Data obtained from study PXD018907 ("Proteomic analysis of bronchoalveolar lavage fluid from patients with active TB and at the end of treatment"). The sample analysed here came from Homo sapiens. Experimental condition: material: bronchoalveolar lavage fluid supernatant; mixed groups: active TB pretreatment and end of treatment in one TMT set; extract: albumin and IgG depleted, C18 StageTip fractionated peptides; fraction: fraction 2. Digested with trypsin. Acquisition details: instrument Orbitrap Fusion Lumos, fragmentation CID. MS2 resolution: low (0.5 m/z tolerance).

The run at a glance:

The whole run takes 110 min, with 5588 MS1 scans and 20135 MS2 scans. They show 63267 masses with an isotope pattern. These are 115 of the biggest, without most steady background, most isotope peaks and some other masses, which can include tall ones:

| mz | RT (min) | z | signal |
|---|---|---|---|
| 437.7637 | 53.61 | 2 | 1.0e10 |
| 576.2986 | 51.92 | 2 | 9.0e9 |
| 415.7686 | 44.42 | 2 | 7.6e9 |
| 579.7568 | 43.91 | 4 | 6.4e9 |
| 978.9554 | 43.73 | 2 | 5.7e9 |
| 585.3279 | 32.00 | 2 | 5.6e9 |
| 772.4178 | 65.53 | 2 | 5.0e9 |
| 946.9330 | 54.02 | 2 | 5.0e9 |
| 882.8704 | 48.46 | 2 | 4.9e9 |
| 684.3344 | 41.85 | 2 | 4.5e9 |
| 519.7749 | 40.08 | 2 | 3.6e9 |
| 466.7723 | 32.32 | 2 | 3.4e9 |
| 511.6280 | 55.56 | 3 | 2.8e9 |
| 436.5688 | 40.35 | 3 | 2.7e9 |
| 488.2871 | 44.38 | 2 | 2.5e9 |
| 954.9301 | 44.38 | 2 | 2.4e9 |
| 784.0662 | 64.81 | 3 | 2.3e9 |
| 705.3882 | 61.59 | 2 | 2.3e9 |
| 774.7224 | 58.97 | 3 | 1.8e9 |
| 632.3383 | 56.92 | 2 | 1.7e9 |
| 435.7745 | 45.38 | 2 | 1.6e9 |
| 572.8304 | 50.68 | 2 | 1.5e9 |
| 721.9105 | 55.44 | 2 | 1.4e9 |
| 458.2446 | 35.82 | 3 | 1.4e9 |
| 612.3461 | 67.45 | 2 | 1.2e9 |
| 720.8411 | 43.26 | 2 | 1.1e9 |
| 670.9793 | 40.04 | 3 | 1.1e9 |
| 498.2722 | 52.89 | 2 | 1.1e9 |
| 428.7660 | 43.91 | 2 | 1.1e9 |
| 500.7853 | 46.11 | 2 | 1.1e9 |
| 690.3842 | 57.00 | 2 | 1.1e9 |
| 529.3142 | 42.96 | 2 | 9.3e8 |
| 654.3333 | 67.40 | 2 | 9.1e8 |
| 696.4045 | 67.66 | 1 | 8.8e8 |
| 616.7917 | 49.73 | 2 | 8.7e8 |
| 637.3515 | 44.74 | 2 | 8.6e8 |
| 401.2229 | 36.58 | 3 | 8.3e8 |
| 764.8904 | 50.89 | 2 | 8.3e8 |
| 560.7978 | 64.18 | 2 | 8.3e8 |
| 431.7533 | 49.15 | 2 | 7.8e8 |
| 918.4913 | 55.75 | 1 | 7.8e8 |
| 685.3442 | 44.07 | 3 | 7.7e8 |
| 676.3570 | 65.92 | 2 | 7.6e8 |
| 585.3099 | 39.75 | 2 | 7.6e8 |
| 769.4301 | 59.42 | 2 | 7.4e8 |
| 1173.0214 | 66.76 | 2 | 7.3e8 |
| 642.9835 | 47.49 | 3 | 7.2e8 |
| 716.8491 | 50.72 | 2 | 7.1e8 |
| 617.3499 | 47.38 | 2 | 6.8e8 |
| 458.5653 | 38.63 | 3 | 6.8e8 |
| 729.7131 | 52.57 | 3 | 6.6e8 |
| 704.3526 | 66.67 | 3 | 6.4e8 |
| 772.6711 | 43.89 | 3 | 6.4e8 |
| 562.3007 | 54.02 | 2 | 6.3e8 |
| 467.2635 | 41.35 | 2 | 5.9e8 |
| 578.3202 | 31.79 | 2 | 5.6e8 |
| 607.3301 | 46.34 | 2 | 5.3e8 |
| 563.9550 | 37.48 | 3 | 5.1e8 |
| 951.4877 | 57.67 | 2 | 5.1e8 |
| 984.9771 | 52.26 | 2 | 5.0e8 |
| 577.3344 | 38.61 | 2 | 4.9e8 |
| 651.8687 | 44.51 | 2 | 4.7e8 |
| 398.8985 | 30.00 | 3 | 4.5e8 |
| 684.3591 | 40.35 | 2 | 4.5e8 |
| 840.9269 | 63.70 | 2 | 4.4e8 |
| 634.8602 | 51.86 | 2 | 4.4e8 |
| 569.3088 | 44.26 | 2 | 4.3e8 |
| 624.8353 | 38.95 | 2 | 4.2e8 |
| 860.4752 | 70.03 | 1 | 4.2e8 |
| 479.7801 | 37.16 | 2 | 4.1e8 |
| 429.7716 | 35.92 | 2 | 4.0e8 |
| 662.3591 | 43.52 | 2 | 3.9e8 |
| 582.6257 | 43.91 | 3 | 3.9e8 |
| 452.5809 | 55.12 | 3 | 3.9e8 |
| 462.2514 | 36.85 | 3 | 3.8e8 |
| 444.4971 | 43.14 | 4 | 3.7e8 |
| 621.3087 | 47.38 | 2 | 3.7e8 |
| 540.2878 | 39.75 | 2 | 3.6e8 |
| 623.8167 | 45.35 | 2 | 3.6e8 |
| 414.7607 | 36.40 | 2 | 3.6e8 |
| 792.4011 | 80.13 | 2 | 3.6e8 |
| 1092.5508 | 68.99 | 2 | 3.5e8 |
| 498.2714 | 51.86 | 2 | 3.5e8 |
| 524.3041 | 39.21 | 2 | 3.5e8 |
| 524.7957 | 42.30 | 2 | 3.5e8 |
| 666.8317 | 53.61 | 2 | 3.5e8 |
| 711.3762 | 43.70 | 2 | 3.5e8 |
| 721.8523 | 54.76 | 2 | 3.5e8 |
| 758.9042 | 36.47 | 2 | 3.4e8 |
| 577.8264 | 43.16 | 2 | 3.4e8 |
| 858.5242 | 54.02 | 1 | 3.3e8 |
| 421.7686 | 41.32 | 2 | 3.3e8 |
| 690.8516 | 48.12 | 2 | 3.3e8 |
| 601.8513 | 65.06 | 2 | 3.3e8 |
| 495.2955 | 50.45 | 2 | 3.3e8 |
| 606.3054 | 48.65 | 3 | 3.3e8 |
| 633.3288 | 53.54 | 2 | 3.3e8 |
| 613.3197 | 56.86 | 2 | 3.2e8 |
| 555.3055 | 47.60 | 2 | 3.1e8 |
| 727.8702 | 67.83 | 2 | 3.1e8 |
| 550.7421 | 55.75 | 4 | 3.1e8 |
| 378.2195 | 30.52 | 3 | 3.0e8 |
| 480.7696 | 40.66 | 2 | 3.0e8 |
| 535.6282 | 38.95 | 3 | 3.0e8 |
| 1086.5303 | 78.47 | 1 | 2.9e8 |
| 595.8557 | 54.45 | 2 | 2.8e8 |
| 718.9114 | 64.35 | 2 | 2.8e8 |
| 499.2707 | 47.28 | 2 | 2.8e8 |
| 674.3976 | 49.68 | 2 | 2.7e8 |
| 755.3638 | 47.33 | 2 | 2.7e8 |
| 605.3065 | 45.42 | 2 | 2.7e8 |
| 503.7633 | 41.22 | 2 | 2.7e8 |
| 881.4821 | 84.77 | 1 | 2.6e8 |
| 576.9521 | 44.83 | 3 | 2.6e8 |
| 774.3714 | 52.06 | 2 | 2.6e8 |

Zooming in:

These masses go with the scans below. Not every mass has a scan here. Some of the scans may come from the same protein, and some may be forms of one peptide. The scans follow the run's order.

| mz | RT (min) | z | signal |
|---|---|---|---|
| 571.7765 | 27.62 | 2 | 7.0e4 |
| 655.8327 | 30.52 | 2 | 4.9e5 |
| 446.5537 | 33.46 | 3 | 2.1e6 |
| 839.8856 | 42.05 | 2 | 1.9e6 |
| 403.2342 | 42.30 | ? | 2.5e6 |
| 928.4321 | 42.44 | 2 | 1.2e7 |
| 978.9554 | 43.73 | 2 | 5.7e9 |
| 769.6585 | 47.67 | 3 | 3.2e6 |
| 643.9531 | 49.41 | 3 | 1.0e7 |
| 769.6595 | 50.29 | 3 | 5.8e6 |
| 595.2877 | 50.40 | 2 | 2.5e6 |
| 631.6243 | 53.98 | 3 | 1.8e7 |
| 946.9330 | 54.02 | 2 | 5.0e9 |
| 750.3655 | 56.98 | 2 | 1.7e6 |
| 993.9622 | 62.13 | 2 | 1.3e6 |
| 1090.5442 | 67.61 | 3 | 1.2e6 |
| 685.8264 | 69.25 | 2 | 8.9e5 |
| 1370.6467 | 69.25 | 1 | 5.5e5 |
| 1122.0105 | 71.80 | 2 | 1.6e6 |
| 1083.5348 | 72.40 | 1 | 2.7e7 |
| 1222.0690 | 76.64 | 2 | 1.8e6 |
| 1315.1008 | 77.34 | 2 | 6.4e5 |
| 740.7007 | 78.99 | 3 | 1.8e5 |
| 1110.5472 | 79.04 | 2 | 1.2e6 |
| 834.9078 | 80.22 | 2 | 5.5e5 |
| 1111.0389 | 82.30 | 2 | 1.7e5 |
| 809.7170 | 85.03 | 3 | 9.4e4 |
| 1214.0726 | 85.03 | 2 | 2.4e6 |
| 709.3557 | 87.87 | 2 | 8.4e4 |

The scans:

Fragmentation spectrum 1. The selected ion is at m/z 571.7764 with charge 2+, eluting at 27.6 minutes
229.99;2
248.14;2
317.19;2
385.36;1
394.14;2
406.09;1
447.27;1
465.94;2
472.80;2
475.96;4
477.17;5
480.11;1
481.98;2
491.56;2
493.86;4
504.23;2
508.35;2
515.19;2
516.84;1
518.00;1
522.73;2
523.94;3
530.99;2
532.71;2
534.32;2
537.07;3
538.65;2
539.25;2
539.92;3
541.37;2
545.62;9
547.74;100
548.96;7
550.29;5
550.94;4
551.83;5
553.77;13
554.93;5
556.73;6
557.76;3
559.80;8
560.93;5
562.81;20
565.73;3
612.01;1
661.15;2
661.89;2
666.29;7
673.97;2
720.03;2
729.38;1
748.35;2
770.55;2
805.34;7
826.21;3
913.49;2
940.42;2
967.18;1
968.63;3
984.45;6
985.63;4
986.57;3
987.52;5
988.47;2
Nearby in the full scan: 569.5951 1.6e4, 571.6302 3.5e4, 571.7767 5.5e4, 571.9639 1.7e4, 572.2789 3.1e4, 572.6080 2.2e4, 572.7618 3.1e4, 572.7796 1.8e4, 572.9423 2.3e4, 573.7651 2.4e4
Best match: (tmt)-SC(cam)PSSGYR [secure]
Source protein: Fibulin-1 (FBLN1, P23142)
Marked peaks: parent-H2O++ at 562.81, b6 at 805.34, y6 at 666.29, b2 at 477.17, a7 at 940.42, b4 at 661.15, b5 at 748.35

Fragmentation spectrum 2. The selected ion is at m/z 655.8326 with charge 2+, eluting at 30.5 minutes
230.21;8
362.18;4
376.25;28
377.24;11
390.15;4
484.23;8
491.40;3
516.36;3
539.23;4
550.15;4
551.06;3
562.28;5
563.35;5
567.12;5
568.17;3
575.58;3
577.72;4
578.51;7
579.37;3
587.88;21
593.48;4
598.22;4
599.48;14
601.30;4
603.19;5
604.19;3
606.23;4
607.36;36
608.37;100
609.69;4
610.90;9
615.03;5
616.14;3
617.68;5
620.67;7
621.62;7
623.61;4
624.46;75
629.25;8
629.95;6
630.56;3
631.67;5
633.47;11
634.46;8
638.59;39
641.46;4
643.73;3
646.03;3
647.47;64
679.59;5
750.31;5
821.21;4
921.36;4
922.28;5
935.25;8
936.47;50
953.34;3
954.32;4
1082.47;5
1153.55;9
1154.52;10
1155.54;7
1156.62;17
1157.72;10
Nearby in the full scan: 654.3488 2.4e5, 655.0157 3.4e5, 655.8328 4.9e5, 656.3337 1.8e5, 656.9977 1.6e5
Best match: (tmt)-C(cam)C(cam)QAADK(tmt) [favoured]
Source protein: Albumin (ALB, P02768), if the peptide is right
Marked peaks: y1 at 376.25, y4 at 633.47, b6 at 935.25, y3 at 562.28, b1 at 390.15, a1 at 362.18, b2 at 550.15, y6 at 921.36, y2 at 491.40

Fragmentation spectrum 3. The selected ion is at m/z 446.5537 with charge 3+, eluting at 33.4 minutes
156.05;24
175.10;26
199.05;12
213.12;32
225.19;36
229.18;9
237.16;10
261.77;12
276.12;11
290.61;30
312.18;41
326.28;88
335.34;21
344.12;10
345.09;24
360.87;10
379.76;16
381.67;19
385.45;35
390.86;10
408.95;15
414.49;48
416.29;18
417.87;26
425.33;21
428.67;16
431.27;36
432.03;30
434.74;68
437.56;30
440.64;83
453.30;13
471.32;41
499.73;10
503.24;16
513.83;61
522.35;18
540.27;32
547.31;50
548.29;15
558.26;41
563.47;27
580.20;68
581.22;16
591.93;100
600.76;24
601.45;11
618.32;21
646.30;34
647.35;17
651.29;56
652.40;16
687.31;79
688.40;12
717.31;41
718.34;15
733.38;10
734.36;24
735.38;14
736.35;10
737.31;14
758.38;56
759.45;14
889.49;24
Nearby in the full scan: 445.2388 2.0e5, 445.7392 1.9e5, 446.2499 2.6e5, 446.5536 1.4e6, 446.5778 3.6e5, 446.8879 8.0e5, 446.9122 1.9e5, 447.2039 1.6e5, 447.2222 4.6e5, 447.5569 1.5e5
Best match: (tmt)-GPSSEAMHVGH [secure]
Source protein: Tryptophan--tRNA ligase, cytoplasmic (WARS1, P23381)
Marked peaks: b10++ at 591.93, y6++ at 326.28, parent-H2O+++ at 440.64, b5 at 687.31, y5 at 580.20, b8++ at 513.83, b6 at 758.38, y6 at 651.29, y3 at 312.18, b3 at 471.32, b4 at 558.26, y4-H2O at 431.27, y4++ at 225.19, y2 at 213.12, b4-H2O at 540.27, y5++ at 290.61, b9++ at 563.47, b7 at 889.49, y1 at 156.05, b5-H2O++ at 335.34, y6 isotope at 652.40, b6++ at 379.76, y5 isotope at 581.22, b6 isotope at 759.45, b3-H2O at 453.30, b5 isotope at 688.40, b5++ at 344.12, y7++ at 390.86

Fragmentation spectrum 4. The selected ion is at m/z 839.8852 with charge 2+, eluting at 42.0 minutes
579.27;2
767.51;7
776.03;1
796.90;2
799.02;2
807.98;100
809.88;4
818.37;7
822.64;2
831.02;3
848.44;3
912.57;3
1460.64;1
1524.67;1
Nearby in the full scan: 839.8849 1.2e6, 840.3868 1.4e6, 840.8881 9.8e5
Best match: (tmt)-YGEM(ox)ADC(cam)C(cam)AK(tmt) [favoured]
Source protein: Albumin (ALB, P02768), if the peptide is right
Marked peaks: y4 at 767.51, b6 at 912.57, parent-H2O++ at 831.02, b3 at 579.27

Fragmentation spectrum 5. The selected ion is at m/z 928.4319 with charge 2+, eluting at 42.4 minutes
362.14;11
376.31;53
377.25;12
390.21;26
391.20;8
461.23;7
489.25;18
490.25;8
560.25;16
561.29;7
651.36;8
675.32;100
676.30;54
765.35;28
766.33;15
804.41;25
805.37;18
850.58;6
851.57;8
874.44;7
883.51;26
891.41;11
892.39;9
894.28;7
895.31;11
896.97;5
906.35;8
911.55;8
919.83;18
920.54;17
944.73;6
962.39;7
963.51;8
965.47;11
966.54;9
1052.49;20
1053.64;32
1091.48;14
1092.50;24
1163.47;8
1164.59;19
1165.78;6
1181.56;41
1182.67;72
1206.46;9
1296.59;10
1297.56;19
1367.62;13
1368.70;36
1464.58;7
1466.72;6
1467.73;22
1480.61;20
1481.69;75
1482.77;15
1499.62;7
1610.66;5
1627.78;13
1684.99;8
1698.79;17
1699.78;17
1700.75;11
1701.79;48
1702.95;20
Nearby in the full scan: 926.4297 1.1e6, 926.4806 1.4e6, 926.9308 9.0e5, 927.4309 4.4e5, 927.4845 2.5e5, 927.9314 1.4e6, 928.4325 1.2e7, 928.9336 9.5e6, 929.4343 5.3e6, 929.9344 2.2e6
Best match: (tmt)-C(cam)VADESAENC(cam)DK(tmt) [secure]
Source protein: Albumin (ALB, P02768)
Marked peaks: b4 at 675.32, b4 isotope at 676.30, y1 at 376.31, y8 at 1181.56, y4 at 765.35, b1 at 390.21, b5 at 804.41, b11 at 1480.61, y7 at 1052.49, y8-NH3 at 1164.59, b2 at 489.25, b3 at 560.25, y4 isotope at 766.33, b8 at 1091.48, y10 at 1367.62, y1 isotope at 377.25, a1 at 362.14, y6 at 965.47, b6 at 891.41, y9 at 1296.59, b1 isotope at 391.20, y3 at 651.36, y8-H2O at 1163.47, b2 isotope at 490.25, b7 at 962.39, a2 at 461.23, b3 isotope at 561.29, b6-NH3 at 874.44, y11 at 1466.72, y8-NH3 isotope at 1165.78

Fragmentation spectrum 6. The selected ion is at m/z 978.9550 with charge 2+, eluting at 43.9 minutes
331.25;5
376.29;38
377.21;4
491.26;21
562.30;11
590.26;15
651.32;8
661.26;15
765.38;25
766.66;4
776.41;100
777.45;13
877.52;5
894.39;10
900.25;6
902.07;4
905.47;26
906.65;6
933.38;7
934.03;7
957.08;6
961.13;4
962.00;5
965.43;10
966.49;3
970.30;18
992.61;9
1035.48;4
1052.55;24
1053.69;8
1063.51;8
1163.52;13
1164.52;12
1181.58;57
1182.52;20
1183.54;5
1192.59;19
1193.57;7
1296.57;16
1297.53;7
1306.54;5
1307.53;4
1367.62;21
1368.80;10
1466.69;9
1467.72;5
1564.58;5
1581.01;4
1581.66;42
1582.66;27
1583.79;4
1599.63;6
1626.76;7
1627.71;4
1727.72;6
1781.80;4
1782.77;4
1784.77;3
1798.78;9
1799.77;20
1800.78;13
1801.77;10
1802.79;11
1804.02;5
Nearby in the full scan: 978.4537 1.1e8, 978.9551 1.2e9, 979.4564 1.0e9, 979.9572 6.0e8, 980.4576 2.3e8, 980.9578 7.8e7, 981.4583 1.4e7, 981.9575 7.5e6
Compared with scan 5, this peptide measures about 101.05 Da heavier. The peaks in common include scan 5's y3, y4, y6, y7, y8, y9, y10 and y11. Shifted by that mass: scan 5's b2 to 590.26 (b3 here), b3 to 661.26 (b4 here), b4 to 776.41 (b5 here), b5 to 905.47 (b6 here), b6 to 992.61 (b7 here).
Best match: (tmt)-TC(cam)VADESAENC(cam)DK(tmt) [secure]
Source protein: Albumin (ALB, P02768)
Marked peaks: b5 at 776.41, y8 at 1181.58, b12 at 1581.66, y1 at 376.29, b12 isotope at 1582.66, b6 at 905.47, y4 at 765.38, y7 at 1052.55, y10 at 1367.62, b2 or y2 at 491.26, y8 isotope at 1182.52, b9 at 1192.59, parent-H2O++ at 970.30, y9 at 1296.57, b4 at 661.26, b3 at 590.26, y8-H2O at 1163.52, b5 isotope at 777.45, a3 at 562.30, y5 at 894.39, y6 at 965.43, y10 isotope at 1368.80, y11 at 1466.69, b7 at 992.61, b8 at 1063.51, y7 isotope at 1053.69, y3 at 651.32, b9 isotope at 1193.57, y9 isotope at 1297.53, y12 at 1626.76, b6 isotope at 906.65, b12-NH3 at 1564.58, b10 at 1306.54, y11 isotope at 1467.72, b1 at 331.25, y1 isotope at 377.21, y12 isotope at 1627.71, b10 isotope at 1307.53, y6 isotope at 966.49

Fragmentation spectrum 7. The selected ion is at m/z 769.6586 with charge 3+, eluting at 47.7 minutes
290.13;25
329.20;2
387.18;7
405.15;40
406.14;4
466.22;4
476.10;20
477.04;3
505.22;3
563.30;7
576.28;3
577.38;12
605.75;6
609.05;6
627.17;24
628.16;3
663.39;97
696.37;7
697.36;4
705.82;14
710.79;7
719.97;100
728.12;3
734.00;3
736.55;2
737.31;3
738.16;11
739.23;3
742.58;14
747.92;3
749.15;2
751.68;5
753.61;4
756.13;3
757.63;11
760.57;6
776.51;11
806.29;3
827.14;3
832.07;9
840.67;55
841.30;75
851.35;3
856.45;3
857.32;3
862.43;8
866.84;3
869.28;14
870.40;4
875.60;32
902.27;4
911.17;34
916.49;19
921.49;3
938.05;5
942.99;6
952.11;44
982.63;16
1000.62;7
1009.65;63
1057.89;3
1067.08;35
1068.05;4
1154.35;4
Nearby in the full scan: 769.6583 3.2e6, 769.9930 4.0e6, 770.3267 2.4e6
Best match: (tmt)-VHTEC(cam)C(cam)HGDLLEC(triox)ADDR [probable]
Source protein: Albumin (ALB, P02768)
Marked peaks: b10++ at 719.97, b9++ at 663.39, b12++ at 841.30, b15++ at 1009.65, b14++ at 952.11, y3 at 405.15, b16++ at 1067.08, y2 at 290.13, y5 at 627.17, y4 at 476.10, b13++ at 916.49, y7 at 869.28, b7++ at 577.38, y6-H2O at 738.16, b11++ at 776.51, b12-H2O++ at 832.07, b4 at 696.37, y3-H2O at 387.18, b8++ at 605.75, y10 at 1154.35, y3 isotope at 406.14, b2 at 466.22, y7 isotope at 870.40, b4 isotope at 697.36, y15++ at 921.49, y5 isotope at 628.16, b5 at 856.45, y7-H2O at 851.35, y4 isotope at 477.04, y13++ at 806.29, y6 at 756.13, b1 at 329.20

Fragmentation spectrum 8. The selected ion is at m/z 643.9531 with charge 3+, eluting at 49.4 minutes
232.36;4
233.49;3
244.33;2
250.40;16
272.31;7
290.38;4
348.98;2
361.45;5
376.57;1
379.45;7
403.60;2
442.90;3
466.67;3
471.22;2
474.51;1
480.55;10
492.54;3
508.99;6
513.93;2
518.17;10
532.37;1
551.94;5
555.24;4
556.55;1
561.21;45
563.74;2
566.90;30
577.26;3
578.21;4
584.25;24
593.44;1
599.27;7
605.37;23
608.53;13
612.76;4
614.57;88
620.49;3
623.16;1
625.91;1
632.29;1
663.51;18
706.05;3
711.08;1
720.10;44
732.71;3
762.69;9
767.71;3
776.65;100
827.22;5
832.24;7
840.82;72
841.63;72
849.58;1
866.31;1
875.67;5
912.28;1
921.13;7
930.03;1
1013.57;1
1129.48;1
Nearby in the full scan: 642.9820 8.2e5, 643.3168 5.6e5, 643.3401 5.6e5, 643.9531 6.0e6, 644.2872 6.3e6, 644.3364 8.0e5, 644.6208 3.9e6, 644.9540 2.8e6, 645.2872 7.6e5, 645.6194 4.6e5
Relative to scan 7, this peptide measures about 377.12 Da lighter. The peaks in common include scan 7's b7++, b9++, b10++, b11++ and b12++. Shifted by that mass, divided by the ion's charge: that scan's y5 to 250.40 (y2 here), y15++ to 732.71 (y12++ here).
Best match: (tmt)-VHTEC(cam)C(cam)HGDLLEC(cam)A [secure]
Source protein: Albumin (ALB, P02768)
Marked peaks: b11++ at 776.65, b13+++ at 614.57, b12++ at 840.82, b12+++ at 561.21, b10++ at 720.10, y5 at 605.37, b9++ at 663.51, y2 at 250.40, b13-H2O+++ or y10-H2O++ at 608.53, b10+++ at 480.55, b11+++ at 518.17, b13++ at 921.13, b6++ at 508.99, b7++ at 577.26, y12++ at 732.71

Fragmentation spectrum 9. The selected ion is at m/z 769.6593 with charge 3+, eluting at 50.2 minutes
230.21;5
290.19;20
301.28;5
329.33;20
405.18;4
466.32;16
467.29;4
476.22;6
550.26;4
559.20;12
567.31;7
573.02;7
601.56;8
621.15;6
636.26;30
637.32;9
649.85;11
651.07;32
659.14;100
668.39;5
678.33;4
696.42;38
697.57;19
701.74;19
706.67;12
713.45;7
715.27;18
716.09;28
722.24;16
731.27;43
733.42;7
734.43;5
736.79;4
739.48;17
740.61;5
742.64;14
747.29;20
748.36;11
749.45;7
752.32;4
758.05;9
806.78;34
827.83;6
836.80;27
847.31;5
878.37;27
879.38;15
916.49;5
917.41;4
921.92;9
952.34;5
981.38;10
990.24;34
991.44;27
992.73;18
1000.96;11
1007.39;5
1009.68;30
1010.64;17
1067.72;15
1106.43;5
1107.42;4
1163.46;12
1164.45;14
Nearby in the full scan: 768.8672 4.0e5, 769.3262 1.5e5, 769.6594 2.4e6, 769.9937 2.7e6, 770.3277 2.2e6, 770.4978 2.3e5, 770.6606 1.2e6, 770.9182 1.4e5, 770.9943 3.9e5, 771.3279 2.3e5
The same precursor as scan 7, but 3 min later. A modification may sit on another residue here, which would move the fragments between the two sites. Shared peaks include scan 7's b2, b4, b13++, b15++, y2, y3, y4 and y13++.
Best match: (tmt)-VHTEC(triox)C(cam)HGDLLEC(cam)ADDR [probable]
Source protein: Albumin (ALB, P02768)
Marked peaks: b9++ at 659.14, y12++ at 731.27, b4 at 696.42, y16++ at 990.24, y13++ at 806.78, y11++ at 651.07, b15++ at 1009.68, y5 at 636.26, y7 at 878.37, b12++ at 836.80, b1 at 329.33, y2 at 290.19, y6-H2O at 747.29, b4 isotope at 697.57, b10++ at 715.27, b2 at 466.32, y7 isotope at 879.38, y10 at 1163.46, b9-H2O++ at 649.85, y6-H2O isotope at 748.36, y5 isotope at 637.32, b8++ at 601.56, b3 at 567.31, y4 at 476.22, b5 at 847.31, y9 at 1106.43, b6 at 1007.39, b13++ at 916.49, a1 at 301.28, a4 at 668.39, b4-H2O at 678.33, b2 isotope at 467.29, y9 isotope at 1107.42, y3 at 405.18

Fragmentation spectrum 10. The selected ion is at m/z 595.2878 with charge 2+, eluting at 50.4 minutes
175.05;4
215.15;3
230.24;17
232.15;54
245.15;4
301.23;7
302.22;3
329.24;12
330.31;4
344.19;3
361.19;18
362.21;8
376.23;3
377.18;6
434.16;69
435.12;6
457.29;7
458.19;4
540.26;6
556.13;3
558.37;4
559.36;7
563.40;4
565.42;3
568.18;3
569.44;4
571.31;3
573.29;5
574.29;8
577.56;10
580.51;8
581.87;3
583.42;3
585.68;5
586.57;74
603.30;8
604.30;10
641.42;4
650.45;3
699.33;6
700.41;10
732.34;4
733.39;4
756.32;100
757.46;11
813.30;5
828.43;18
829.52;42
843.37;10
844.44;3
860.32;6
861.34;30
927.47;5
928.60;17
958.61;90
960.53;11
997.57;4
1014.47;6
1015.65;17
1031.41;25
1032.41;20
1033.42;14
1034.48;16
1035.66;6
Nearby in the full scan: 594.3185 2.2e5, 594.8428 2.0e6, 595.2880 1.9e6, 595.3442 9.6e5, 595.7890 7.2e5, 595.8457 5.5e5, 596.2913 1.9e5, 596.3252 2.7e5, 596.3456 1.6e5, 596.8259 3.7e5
Best match: (tmt)-FYTDSN(deam)GR [secure]
Source protein: Lysosomal alpha-mannosidase (MAN2B1, O00754)
Marked peaks: b4 at 756.32, b6 at 958.61, parent-H2O++ at 586.57, y4 at 434.16, y2 at 232.15, y3-H2O at 329.24, b4 isotope at 757.46, b5 at 843.37, y4 isotope at 435.12, b1 at 377.18, b2 at 540.26, y7 at 813.30, y1 at 175.05, b3 at 641.42, b7-H2O at 997.57, y2-NH3 at 215.15, b5 isotope at 844.44

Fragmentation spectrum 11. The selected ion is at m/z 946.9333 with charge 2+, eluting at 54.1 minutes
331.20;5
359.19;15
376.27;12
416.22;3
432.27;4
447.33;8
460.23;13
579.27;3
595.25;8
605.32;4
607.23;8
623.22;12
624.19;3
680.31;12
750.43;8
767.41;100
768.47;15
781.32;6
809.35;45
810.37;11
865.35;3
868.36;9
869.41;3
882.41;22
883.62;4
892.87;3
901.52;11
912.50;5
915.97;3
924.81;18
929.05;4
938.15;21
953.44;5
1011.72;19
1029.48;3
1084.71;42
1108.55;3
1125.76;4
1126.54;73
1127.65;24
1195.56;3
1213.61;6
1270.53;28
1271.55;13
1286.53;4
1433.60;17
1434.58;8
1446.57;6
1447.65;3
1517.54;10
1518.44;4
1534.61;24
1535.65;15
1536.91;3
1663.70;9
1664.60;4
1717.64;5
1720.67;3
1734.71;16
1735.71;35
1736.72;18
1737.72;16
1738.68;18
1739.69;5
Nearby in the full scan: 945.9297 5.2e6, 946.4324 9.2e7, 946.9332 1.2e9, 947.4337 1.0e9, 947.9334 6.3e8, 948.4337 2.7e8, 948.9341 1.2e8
Best match: (tmt)-ETYGEMADC(cam)C(cam)AK(tmt) [secure]
Source protein: Albumin (ALB, P02768)
Marked peaks: y4 at 767.41, b8 at 1126.54, b5 at 809.35, y7 at 1084.71, y9 at 1270.53, b8 isotope at 1127.65, y11 at 1534.61, y5 at 882.41, parent-H2O++ at 938.15, y10 at 1433.60, b1 at 359.19, y11 isotope at 1535.65, y4 isotope at 768.47, b2 at 460.23, y9 isotope at 1271.55, b4 at 680.31, y1 at 376.27, b3 at 623.22, b5 isotope at 810.37, b11 at 1517.54, y2 at 447.33, y4-NH3 at 750.43, y10 isotope at 1434.58, a3 at 595.25, b10 at 1446.57, y8 at 1213.61, a5 at 781.32, y6 at 953.44, a6 at 912.50, a1 at 331.20, b11 isotope at 1518.44, b3-H2O at 605.32, b9 at 1286.53, a2 at 432.27, b8-H2O at 1108.55, y8-H2O at 1195.56, b10 isotope at 1447.65, y5-NH3 at 865.35, b3 isotope at 624.19

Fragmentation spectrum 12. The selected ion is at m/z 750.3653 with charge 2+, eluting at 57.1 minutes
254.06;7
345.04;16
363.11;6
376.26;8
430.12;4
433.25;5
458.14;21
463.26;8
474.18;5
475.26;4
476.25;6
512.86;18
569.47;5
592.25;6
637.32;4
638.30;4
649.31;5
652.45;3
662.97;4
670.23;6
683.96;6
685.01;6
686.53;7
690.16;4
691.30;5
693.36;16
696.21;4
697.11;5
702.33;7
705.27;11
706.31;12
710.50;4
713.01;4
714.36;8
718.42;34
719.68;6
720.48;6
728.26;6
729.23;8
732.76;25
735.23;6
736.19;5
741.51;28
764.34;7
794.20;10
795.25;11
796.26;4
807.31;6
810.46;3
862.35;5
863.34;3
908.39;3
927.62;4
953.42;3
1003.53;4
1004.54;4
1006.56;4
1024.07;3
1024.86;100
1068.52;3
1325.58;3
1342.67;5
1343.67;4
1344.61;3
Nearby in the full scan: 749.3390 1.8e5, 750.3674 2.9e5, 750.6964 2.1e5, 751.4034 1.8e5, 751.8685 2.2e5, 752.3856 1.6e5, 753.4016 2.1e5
Best match: DC(cam)SLPYATESK(tmt) [secure]
Source protein: Fibulin-1 (FBLN1, P23142)
Marked peaks: parent-H2O++ at 741.51, b4-H2O at 458.14, y7++ at 512.86, y4 at 693.36, b3-H2O at 345.04, y2 at 463.26, y1 at 376.26, y5 at 764.34, b3 at 363.11, y3 at 592.25, b7 at 807.31, b4 at 476.25, y8++ at 569.47, y7-H2O at 1006.56, y6 at 927.62, b8 at 908.39

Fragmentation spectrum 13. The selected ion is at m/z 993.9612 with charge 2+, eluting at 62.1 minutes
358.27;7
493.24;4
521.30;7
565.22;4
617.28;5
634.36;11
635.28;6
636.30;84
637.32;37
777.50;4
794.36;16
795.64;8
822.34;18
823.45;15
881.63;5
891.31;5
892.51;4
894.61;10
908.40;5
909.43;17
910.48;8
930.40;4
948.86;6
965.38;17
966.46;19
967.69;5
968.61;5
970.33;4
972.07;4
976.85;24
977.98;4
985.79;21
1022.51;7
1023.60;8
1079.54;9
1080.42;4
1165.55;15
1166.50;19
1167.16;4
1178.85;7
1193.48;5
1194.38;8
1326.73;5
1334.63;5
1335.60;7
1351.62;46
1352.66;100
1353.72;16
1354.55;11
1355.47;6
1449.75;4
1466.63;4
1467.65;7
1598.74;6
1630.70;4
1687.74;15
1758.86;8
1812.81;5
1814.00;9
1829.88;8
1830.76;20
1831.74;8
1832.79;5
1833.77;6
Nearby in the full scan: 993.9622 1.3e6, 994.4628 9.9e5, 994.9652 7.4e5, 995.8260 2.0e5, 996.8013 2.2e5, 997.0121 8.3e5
Best match: (tmt)-AGYDGESIGNC(cam)PFSQR [secure]
Source protein: Chloride intracellular channel protein 6 (CLIC6, Q96NY7)
Marked peaks: b4 at 636.30, y12 at 1351.62, b4 isotope at 637.32, parent-NH3++ at 985.79, b6 at 822.34, y8 at 965.38, b7 at 909.43, y6 at 794.36, y10 at 1165.55, y5 at 634.36, b9 at 1079.54, b7 isotope at 910.48, b11-H2O at 1335.60, b3 at 521.30, b2 at 358.27, b8 at 1022.51, y5 isotope at 635.28, b10 at 1193.48, y7 at 908.40, y12-NH3 at 1334.63, b15 at 1812.81, y5-NH3 at 617.28, a3 at 493.24, b9 isotope at 1080.42, y13-NH3 at 1449.75, y13 at 1466.63

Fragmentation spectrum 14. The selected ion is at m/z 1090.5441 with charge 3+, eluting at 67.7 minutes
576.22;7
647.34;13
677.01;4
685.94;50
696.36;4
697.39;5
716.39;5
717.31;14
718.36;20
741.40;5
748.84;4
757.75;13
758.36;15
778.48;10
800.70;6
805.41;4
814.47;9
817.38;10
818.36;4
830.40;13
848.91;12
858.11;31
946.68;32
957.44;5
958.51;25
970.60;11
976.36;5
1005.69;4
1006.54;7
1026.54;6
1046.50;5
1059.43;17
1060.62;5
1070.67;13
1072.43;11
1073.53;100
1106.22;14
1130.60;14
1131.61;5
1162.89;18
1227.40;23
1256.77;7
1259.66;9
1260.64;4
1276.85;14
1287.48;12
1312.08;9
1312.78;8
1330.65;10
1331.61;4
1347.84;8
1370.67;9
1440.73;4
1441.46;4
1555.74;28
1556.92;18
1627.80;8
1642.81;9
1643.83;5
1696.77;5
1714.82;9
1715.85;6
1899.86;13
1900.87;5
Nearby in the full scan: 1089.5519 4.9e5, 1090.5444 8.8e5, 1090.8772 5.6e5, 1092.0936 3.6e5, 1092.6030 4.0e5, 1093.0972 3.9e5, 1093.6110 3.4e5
Best match: (tmt)-RVSGEPQQSGDGSLSPQAEAIEVAAGESAGR [secure]
Source protein: Chloride intracellular channel protein 6 (CLIC6, Q96NY7)
Marked peaks: b11++ at 685.94, y10 at 946.68, b15++ at 858.11, y16 at 1555.74, b22++ at 1227.40, y8 at 718.36, b21++ at 1162.89, y16 isotope at 1556.92, y11 at 1059.43, b5 at 758.36, y12 at 1130.60, b23++ at 1276.85, b20++ at 1106.22, y7 at 647.34, b19++ at 1070.67, b13++ at 757.75, y20 at 1899.86, b15-H2O++ at 848.91, b17++ at 970.60, y9 at 817.38, y14 at 1330.65, y16++ at 778.48, b14++ at 814.47, b11 at 1370.67, b15 at 1714.82, b24++ or y27-H2O++ at 1312.08, y13 at 1259.66, y17 at 1642.81, b25++ at 1347.84, b14 at 1627.80, y6 at 576.22, y26++ at 1256.77, b15 isotope at 1715.85, y20 isotope at 1900.87, b5-NH3 at 741.40, y12 isotope at 1131.61, y11 isotope at 1060.62, y17 isotope at 1643.83, b15-H2O at 1696.77, y14 isotope at 1331.61, y13 isotope at 1260.64, y9 isotope at 818.36

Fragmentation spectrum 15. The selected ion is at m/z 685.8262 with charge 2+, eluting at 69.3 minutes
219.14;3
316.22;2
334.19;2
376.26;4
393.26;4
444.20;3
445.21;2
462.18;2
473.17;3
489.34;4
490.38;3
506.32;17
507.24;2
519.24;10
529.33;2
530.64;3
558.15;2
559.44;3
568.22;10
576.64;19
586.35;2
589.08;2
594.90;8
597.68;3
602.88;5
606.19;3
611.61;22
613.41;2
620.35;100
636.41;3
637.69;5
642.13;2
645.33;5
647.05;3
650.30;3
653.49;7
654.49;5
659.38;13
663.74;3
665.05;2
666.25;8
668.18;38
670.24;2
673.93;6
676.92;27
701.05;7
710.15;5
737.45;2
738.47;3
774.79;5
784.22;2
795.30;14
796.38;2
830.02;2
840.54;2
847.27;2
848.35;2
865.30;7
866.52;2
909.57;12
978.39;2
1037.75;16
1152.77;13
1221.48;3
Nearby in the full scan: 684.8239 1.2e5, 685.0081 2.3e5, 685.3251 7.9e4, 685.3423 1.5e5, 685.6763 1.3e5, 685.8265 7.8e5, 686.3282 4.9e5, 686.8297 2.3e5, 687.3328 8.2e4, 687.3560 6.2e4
Best match: (tmt)-YIC(cam)ENQDSI [secure]
Source protein: Albumin (ALB, P02768)
Marked peaks: parent-H2O++ at 676.92, b2 at 506.32, b6 at 1037.75, b4 at 795.30, b7 at 1152.77, b5 at 909.57, b3 at 666.25, y7 at 865.30, b1 at 393.26, b8-H2O at 1221.48, y4-H2O at 444.20, y5-NH3 at 559.44, y2 at 219.14, y7-H2O at 847.27, y3-H2O at 316.22, y3 at 334.19, b4 isotope at 796.38, b2 isotope at 507.24

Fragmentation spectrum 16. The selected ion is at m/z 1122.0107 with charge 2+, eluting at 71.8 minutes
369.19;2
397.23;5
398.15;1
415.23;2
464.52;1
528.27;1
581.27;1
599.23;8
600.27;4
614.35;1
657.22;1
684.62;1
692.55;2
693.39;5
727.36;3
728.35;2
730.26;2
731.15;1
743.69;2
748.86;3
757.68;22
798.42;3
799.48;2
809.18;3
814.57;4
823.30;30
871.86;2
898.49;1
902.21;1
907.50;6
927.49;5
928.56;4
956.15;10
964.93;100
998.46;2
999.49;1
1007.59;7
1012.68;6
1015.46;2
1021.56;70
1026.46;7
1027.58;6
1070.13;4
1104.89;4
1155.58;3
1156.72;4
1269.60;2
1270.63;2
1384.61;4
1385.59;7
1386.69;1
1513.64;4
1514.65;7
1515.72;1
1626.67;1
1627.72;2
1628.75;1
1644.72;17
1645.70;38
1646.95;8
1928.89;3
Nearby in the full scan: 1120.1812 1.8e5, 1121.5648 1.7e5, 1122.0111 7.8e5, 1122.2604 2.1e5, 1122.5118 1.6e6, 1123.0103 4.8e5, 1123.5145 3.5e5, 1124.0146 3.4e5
Best match: (tmt)-SHC(cam)IAEVENDEMPADLPS [secure]
Source protein: Albumin (ALB, P02768)
Marked peaks: b12++ at 823.30, b11++ at 757.68, b12 at 1644.72, b15-NH3++ at 956.15, y6 at 599.23, b7 at 1026.46, b7 isotope at 1027.58, b6 at 927.49, b10 at 1384.61, b11 at 1513.64, y6 isotope at 600.27, b6 isotope at 928.56, b8 at 1155.58, b4 at 727.36, b5 at 798.42, b12-NH3 at 1627.72, b5 isotope at 799.48, b9 at 1269.60, b4 isotope at 728.35, b12-NH3 isotope at 1628.75, b12-H2O at 1626.67

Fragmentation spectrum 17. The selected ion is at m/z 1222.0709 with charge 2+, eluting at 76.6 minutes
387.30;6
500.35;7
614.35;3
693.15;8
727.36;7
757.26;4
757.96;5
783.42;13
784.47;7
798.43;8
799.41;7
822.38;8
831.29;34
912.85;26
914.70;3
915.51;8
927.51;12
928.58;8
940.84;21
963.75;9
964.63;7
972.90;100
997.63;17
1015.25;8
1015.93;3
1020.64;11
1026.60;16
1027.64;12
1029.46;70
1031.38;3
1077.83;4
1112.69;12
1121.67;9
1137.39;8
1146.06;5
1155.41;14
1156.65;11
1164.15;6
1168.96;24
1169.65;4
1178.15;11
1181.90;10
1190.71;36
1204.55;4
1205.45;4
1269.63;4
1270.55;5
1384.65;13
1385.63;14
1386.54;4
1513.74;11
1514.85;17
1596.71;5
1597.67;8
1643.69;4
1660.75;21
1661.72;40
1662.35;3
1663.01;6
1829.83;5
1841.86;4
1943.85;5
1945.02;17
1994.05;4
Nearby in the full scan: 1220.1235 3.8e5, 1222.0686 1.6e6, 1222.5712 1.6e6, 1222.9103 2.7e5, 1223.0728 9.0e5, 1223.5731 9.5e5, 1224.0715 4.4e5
Against scan 16, this peptide measures about 200.12 Da heavier. Recurring here: that scan's b4, b5, b6, b7, b8, b9, b10 and b11.
Best match: (tmt)-SHC(cam)IAEVENDEM(ox)PADLPSLA [secure]
Source protein: Albumin (ALB, P02768)
Marked peaks: b15++ at 972.90, b16++ at 1029.46, b12++ at 831.29, b12 at 1660.75, b7 at 1026.60, b8 at 1155.41, y8 at 783.42, b10 at 1384.65, b6 at 927.51, b7 isotope at 1027.64, b11 at 1513.74, b6 isotope at 928.58, b5 at 798.43, y5 at 500.35, y8 isotope at 784.47, b4 at 727.36, y4 at 387.30, y12-H2O at 1270.55, y17 at 1829.83, b15 at 1943.85, b9 at 1269.63, b12-NH3 at 1643.69, b3 at 614.35

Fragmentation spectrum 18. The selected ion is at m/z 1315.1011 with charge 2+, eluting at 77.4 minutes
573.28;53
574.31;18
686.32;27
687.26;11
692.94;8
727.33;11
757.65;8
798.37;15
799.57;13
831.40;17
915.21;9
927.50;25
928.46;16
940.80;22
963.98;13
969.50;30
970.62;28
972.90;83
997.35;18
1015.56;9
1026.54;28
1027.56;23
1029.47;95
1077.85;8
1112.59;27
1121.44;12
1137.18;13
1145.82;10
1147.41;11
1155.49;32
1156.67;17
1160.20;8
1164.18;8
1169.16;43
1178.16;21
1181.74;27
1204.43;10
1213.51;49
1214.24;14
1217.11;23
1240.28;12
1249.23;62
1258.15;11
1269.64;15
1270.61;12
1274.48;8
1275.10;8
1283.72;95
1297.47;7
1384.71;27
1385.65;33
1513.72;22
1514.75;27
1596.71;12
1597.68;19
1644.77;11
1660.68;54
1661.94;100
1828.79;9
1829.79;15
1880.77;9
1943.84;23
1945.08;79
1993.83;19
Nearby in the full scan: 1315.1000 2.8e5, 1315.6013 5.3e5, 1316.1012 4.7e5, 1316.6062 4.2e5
Compared with scan 17, this peptide measures about 186.06 Da heavier. Recurring here: that scan's b7, b8, b9, b10, b11, b12, b15 and b15++. Moved by the same mass: scan 17's y4 to 573.28 (y6 here), y5 to 686.32 (y7 here), y8 to 969.50 (y10 here).
Best match: (tmt)-SHC(cam)IAEVENDEM(ox)PADLPSLAAD [secure]
Source protein: Albumin (ALB, P02768)
Marked peaks: b15++ at 972.90, b12 at 1660.68, y6 at 573.28, b8 at 1155.49, y10 at 969.50, b7 at 1026.54, y7 at 686.32, b10 at 1384.71, b6 at 927.50, b15 at 1943.84, b7 isotope at 1027.56, b11 at 1513.72, y6 isotope at 574.31, b8 isotope at 1156.67, b6 isotope at 928.46, b9 at 1269.64, b5 at 798.37, b9 isotope at 1270.61, y7 isotope at 687.26, b4 at 727.33, b14 at 1828.79, b17++ at 1077.85

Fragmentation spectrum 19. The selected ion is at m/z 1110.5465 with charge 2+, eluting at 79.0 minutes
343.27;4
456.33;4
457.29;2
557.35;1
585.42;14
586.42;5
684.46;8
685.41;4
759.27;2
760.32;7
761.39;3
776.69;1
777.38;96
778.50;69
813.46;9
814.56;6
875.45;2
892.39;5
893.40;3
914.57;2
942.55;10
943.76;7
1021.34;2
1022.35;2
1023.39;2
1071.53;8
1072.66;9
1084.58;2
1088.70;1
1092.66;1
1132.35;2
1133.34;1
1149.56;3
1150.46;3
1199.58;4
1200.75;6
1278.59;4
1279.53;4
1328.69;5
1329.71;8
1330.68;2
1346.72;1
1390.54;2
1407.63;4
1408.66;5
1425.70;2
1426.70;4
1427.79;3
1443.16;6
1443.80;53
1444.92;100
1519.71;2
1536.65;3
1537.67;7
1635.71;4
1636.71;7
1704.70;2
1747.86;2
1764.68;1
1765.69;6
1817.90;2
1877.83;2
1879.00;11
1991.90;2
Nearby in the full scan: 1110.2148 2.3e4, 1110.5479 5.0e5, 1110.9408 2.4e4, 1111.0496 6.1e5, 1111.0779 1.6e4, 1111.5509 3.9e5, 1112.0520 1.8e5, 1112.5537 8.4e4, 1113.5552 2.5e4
Best match: (tmt)-IIEVEEEQEDPYLNDR [secure]
Source protein: Fibulin-1 (FBLN1, P23142)
Marked peaks: y6 at 777.38, b10 at 1443.80, b3 at 585.42, b6 at 942.55, b5 at 813.46, b7 at 1071.53, b4 at 684.46, y6-NH3 at 760.32, b9 at 1328.69, y7 at 892.39, b3 isotope at 586.42, b10-NH3 at 1426.70, b2 at 456.33, y10 at 1278.59, b8 at 1199.58, b1 at 343.27, y13 at 1635.71, y11 at 1407.63, b4 isotope at 685.41, y7 isotope at 893.40, y6-NH3 isotope at 761.39, y9 at 1149.56, b10-NH3 isotope at 1427.79, y9 isotope at 1150.46, y12 at 1536.65, b10-H2O at 1425.70, y15 at 1877.83, y14-NH3 at 1747.86, y11-NH3 at 1390.54, a3 at 557.35

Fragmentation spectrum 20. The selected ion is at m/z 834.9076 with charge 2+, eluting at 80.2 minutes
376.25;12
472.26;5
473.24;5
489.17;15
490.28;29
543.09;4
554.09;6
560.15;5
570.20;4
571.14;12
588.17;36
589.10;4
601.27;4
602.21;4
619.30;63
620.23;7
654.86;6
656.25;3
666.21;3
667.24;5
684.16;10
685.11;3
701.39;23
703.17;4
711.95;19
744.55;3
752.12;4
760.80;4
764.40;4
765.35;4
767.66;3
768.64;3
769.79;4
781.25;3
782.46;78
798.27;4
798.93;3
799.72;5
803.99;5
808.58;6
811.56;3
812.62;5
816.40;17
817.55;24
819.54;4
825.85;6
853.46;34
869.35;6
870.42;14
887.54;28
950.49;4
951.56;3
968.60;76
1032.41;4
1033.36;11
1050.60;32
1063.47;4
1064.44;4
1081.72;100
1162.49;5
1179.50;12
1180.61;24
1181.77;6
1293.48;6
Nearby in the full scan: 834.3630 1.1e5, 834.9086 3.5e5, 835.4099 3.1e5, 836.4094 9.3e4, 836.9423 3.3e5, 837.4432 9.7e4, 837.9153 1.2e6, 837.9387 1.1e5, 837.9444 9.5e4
Best match: DMNQVLDAYENK(tmt) [secure]
Source protein: Tryptophan--tRNA ligase, cytoplasmic (WARS1, P23381)
Marked peaks: y7 at 1081.72, y4 at 782.46, y6 at 968.60, y3 at 619.30, b5 at 588.17, y5 at 853.46, b9 at 1050.60, y2 at 490.28, b8 at 887.54, y8 at 1180.61, b6 at 701.39, y10++ at 711.95, b7 at 816.40, b4 at 489.17, b8-NH3 at 870.42, b5-NH3 at 571.14, y1 at 376.25, b10 at 1179.50, b9-NH3 at 1033.36, y3 isotope at 620.23, y9++ at 654.86, b8-H2O at 869.35, b11 at 1293.48, y8 isotope at 1181.77, a5 at 560.15, b10-NH3 at 1162.49, y3-H2O at 601.27, b7-H2O at 798.27, y4-H2O at 764.40, b5 isotope at 589.10, b5-H2O at 570.20, b9-H2O at 1032.41, y6-H2O at 950.49

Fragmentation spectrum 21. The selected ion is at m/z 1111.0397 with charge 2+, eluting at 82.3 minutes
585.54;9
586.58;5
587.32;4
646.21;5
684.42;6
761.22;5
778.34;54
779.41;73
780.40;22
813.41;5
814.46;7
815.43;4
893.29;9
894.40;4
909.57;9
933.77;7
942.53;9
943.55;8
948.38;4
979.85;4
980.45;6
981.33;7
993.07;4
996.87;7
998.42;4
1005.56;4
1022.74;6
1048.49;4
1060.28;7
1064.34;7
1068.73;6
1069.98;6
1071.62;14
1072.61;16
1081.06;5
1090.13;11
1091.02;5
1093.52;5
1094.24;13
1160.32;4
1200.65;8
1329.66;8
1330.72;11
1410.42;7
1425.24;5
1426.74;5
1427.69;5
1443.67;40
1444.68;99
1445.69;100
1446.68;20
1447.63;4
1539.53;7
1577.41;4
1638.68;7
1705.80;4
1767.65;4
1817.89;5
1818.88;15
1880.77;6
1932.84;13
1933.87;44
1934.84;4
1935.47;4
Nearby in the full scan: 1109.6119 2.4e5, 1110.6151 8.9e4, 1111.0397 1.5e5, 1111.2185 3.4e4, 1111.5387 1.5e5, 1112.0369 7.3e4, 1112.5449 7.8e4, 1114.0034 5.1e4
Best match: no reliable match

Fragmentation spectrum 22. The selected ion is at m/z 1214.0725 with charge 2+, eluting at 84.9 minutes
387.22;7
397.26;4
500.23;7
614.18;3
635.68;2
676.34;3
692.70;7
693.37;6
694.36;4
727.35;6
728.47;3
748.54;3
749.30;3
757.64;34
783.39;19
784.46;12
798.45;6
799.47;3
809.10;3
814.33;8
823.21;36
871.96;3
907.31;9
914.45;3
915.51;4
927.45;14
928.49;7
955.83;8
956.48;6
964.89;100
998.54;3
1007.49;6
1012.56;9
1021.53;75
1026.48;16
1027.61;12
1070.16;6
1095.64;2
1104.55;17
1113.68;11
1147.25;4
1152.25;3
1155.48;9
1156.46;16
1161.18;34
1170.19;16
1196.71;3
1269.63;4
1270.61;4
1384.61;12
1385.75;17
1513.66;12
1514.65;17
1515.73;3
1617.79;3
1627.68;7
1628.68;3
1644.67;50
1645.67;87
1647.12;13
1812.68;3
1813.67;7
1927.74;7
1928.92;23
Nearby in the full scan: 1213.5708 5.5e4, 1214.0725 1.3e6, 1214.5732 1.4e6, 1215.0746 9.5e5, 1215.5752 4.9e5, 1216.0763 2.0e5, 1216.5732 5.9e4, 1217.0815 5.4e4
Compared with scan 17, this peptide measures about 16.00 Da lighter. Recurring here: that scan's b7, b8, b9, b10, b11, y4, y5 and y8. Moved by the same mass, divided by the ion's charge: scan 17's b12 to 1644.67, b12++ to 823.21, b15 to 1927.74, b15++ to 964.89.
Best match: (tmt)-SHC(cam)IAEVENDEMPADLPSLA [secure]
Source protein: Albumin (ALB, P02768)
Marked peaks: b15++ at 964.89, b12 at 1644.67, b12++ at 823.21, b11++ at 757.64, y8 at 783.39, b7 at 1026.48, b6 at 927.45, b7 isotope at 1027.61, b11 at 1513.66, y8 isotope at 784.46, b10 at 1384.61, b8 at 1155.48, b6 isotope at 928.49, y4 at 387.22, y5 at 500.23, b12-NH3 at 1627.68, b15 at 1927.74, b5 at 798.45, b4 at 727.35, b9 at 1269.63, b9 isotope at 1270.61, b12-NH3 isotope at 1628.68, b3 at 614.18, b14 at 1812.68, y9 at 914.45, b5 isotope at 799.47, a7 at 998.54, b4 isotope at 728.47

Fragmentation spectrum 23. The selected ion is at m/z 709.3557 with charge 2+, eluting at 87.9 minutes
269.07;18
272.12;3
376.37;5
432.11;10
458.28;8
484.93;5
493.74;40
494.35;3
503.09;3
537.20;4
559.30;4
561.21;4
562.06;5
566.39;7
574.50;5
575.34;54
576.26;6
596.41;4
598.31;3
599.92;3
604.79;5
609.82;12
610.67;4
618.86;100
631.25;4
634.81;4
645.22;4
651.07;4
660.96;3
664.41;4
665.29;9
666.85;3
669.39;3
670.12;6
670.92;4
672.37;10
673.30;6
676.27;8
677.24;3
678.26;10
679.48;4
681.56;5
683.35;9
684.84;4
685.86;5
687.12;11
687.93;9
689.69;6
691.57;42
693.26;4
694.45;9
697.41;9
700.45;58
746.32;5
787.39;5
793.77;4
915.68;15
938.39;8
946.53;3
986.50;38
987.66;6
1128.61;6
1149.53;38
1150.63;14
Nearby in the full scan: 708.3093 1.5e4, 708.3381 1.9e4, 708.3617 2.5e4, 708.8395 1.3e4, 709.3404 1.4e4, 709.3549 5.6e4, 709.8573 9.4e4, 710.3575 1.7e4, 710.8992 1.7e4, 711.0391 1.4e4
Best match: (tmt)-DLTLDQAYSY [secure]
Source protein: Tryptophan--tRNA ligase, cytoplasmic (WARS1, P23381)
Marked peaks: parent-H2O++ at 700.45, b7 at 986.50, b8 at 1149.53, y2 at 269.07, b8 isotope at 1150.63, y3 at 432.11, b4 at 672.37, b2 at 458.28, b7 isotope at 987.66, b5 at 787.39, y6 at 746.32, y5 at 631.25, b3 at 559.30, y4 at 503.09

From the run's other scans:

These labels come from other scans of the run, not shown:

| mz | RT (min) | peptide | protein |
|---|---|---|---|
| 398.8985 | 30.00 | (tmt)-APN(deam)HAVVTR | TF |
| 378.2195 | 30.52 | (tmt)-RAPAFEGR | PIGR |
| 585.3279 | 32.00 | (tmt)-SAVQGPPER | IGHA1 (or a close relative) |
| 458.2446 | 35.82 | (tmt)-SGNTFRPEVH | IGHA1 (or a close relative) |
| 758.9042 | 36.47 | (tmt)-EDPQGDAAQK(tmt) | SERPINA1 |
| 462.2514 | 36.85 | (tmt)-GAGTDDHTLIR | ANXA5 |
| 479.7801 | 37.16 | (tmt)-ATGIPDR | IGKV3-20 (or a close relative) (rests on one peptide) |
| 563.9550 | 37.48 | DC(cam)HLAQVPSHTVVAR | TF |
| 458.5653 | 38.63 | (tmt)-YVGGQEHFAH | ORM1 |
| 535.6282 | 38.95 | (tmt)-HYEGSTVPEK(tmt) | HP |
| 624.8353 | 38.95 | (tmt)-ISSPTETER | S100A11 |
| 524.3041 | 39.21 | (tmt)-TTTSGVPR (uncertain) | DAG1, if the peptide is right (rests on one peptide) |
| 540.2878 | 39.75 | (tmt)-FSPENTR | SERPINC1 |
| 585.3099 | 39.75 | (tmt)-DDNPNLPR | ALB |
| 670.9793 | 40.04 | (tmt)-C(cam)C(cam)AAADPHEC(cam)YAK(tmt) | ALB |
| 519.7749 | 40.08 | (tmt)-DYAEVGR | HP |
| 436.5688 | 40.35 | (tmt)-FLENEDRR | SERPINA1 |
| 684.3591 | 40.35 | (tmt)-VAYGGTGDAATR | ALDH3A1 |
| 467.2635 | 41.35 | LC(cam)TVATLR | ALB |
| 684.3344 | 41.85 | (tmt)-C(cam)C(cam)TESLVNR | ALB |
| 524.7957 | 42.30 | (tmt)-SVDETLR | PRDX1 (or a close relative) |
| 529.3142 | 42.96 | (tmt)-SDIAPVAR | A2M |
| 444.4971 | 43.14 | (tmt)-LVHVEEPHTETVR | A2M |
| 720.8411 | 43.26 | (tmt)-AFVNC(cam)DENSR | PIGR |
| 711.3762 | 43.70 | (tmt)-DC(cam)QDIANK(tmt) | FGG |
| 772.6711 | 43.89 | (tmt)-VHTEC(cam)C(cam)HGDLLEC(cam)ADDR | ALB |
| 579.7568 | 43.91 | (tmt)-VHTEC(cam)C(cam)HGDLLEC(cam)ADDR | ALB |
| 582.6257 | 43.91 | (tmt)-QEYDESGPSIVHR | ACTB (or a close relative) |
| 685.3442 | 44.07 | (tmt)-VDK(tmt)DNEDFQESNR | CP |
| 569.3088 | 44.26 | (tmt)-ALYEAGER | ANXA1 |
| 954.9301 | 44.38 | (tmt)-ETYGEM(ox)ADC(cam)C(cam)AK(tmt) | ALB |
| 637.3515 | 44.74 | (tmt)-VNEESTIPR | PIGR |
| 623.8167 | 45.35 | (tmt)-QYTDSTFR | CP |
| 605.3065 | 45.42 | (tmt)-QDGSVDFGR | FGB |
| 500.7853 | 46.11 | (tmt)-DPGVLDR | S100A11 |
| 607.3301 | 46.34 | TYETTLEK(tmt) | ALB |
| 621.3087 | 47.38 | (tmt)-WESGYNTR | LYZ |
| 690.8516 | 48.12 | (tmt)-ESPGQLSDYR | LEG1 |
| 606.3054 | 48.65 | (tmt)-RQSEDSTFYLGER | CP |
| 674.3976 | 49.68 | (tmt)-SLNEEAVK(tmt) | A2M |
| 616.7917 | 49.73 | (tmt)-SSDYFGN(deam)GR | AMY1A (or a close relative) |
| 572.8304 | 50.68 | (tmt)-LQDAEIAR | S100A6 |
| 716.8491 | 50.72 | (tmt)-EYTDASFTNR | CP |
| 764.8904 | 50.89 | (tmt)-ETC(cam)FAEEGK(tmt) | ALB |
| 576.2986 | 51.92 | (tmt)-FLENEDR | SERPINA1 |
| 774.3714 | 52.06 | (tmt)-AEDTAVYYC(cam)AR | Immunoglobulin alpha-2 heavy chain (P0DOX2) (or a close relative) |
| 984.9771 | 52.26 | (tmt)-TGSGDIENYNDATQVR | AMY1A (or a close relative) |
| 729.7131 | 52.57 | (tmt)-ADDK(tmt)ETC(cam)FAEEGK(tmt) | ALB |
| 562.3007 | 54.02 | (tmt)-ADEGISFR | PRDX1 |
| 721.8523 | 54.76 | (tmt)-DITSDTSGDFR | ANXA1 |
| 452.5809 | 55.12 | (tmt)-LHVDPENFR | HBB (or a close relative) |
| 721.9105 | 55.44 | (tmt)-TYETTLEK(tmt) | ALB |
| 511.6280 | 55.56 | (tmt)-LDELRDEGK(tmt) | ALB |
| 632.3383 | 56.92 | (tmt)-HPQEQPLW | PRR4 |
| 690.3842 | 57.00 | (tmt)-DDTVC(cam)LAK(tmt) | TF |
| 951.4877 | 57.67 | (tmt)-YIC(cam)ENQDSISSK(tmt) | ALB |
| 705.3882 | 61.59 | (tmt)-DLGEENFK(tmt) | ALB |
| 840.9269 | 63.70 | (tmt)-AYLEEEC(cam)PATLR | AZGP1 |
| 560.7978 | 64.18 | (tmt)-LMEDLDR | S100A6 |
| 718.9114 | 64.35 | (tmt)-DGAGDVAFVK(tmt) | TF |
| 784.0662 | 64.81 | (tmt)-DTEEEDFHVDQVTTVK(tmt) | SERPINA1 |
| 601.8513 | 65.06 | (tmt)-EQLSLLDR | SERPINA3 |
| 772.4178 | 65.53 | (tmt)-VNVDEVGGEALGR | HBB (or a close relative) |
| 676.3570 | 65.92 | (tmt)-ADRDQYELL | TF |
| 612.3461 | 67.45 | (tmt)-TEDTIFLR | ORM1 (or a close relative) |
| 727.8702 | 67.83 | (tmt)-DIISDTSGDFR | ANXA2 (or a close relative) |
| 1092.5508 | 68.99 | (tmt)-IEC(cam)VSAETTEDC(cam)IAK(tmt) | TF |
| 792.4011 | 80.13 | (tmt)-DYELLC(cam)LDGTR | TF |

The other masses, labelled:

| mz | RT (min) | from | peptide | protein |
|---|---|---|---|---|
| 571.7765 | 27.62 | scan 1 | (tmt)-SC(cam)PSSGYR | FBLN1 |
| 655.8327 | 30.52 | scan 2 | (tmt)-C(cam)C(cam)QAADK(tmt) (uncertain) | ALB, if the peptide is right |
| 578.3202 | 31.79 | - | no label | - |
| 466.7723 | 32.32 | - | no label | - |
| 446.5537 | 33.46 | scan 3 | (tmt)-GPSSEAMHVGH | WARS1 |
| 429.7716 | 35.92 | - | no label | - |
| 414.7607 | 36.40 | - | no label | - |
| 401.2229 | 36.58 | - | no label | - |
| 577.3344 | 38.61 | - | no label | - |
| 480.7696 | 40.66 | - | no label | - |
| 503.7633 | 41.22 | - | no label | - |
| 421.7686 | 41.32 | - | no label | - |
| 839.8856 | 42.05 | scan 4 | (tmt)-YGEM(ox)ADC(cam)C(cam)AK(tmt) (uncertain) | ALB, if the peptide is right |
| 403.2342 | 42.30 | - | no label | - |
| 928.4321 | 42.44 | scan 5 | (tmt)-C(cam)VADESAENC(cam)DK(tmt) | ALB |
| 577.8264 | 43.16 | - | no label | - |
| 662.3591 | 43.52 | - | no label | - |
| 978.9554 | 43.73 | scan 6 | (tmt)-TC(cam)VADESAENC(cam)DK(tmt) | ALB |
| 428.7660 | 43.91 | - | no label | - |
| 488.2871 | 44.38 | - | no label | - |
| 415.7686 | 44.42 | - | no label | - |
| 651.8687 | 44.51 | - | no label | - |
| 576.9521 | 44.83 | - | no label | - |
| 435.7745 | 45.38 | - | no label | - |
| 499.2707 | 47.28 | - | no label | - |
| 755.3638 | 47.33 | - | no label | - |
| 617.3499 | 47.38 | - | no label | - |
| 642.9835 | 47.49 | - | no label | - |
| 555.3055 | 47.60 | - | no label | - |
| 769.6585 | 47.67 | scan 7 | (tmt)-VHTEC(cam)C(cam)HGDLLEC(triox)ADDR | ALB |
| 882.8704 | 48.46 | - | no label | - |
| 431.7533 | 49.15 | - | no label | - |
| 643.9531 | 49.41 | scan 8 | (tmt)-VHTEC(cam)C(cam)HGDLLEC(cam)A | ALB |
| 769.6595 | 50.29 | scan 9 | (tmt)-VHTEC(triox)C(cam)HGDLLEC(cam)ADDR | ALB |
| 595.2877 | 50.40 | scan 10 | (tmt)-FYTDSN(deam)GR | MAN2B1 |
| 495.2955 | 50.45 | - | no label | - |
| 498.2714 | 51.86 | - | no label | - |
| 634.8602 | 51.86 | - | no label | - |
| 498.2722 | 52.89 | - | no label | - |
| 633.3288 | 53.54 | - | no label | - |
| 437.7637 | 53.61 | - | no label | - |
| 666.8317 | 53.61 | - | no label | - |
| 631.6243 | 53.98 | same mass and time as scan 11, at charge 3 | (tmt)-ETYGEMADC(cam)C(cam)AK(tmt) | ALB |
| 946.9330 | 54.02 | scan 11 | (tmt)-ETYGEMADC(cam)C(cam)AK(tmt) | ALB |
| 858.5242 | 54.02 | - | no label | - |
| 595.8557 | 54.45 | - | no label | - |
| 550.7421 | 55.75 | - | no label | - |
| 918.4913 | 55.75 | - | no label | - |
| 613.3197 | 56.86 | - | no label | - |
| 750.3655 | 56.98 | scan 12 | DC(cam)SLPYATESK(tmt) | FBLN1 |
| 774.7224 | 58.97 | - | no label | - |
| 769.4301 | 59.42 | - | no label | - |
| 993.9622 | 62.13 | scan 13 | (tmt)-AGYDGESIGNC(cam)PFSQR | CLIC6 |
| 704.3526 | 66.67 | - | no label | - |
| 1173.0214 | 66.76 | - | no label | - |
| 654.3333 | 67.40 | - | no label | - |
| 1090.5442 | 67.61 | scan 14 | (tmt)-RVSGEPQQSGDGSLSPQAEAIEVAAGESAGR | CLIC6 |
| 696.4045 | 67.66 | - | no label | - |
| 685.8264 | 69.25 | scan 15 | (tmt)-YIC(cam)ENQDSI | ALB |
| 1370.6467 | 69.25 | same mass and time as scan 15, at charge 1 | (tmt)-YIC(cam)ENQDSI | ALB |
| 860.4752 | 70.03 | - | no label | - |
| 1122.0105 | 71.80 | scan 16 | (tmt)-SHC(cam)IAEVENDEMPADLPS | ALB |
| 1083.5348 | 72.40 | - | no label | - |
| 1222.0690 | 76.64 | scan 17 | (tmt)-SHC(cam)IAEVENDEM(ox)PADLPSLA | ALB |
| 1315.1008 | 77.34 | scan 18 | (tmt)-SHC(cam)IAEVENDEM(ox)PADLPSLAAD | ALB |
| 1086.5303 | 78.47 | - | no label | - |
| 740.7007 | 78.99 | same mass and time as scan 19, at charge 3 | (tmt)-IIEVEEEQEDPYLNDR | FBLN1 |
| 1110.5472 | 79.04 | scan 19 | (tmt)-IIEVEEEQEDPYLNDR | FBLN1 |
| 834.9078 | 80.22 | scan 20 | DMNQVLDAYENK(tmt) | WARS1 |
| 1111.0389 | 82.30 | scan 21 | no label | - |
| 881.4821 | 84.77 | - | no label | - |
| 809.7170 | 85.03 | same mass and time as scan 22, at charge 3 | (tmt)-SHC(cam)IAEVENDEMPADLPSLA | ALB |
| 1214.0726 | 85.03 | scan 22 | (tmt)-SHC(cam)IAEVENDEMPADLPSLA | ALB |
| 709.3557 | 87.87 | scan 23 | (tmt)-DLTLDQAYSY | WARS1 |

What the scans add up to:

- Scans 1, 12 and 19: 3 peptides of Fibulin-1 (FBLN1, P23142). These scans cover residues 49-59, 164-179 and 508-515 of its 703 residues.
- Scans 3, 20 and 23: 3 peptides of Tryptophan--tRNA ligase, cytoplasmic (WARS1, P23381). These scans cover residues 142-153, 163-173 and 205-214 of its 471 residues.
- Scans 5, 6, 7, 8, 9, 11, 15, 16, 17, 18 and 22: 9 peptides of Albumin (ALB, P02768). These scans cover residues 76-88, 106-117, 265-281, 287-295 and 311-332 of its 609 residues. Scans 2 and 4 may belong here too.
- Scans 13 and 14: 2 peptides of Chloride intracellular channel protein 6 (CLIC6, Q96NY7). These scans cover residues 291-321 and 477-492 of its 704 residues.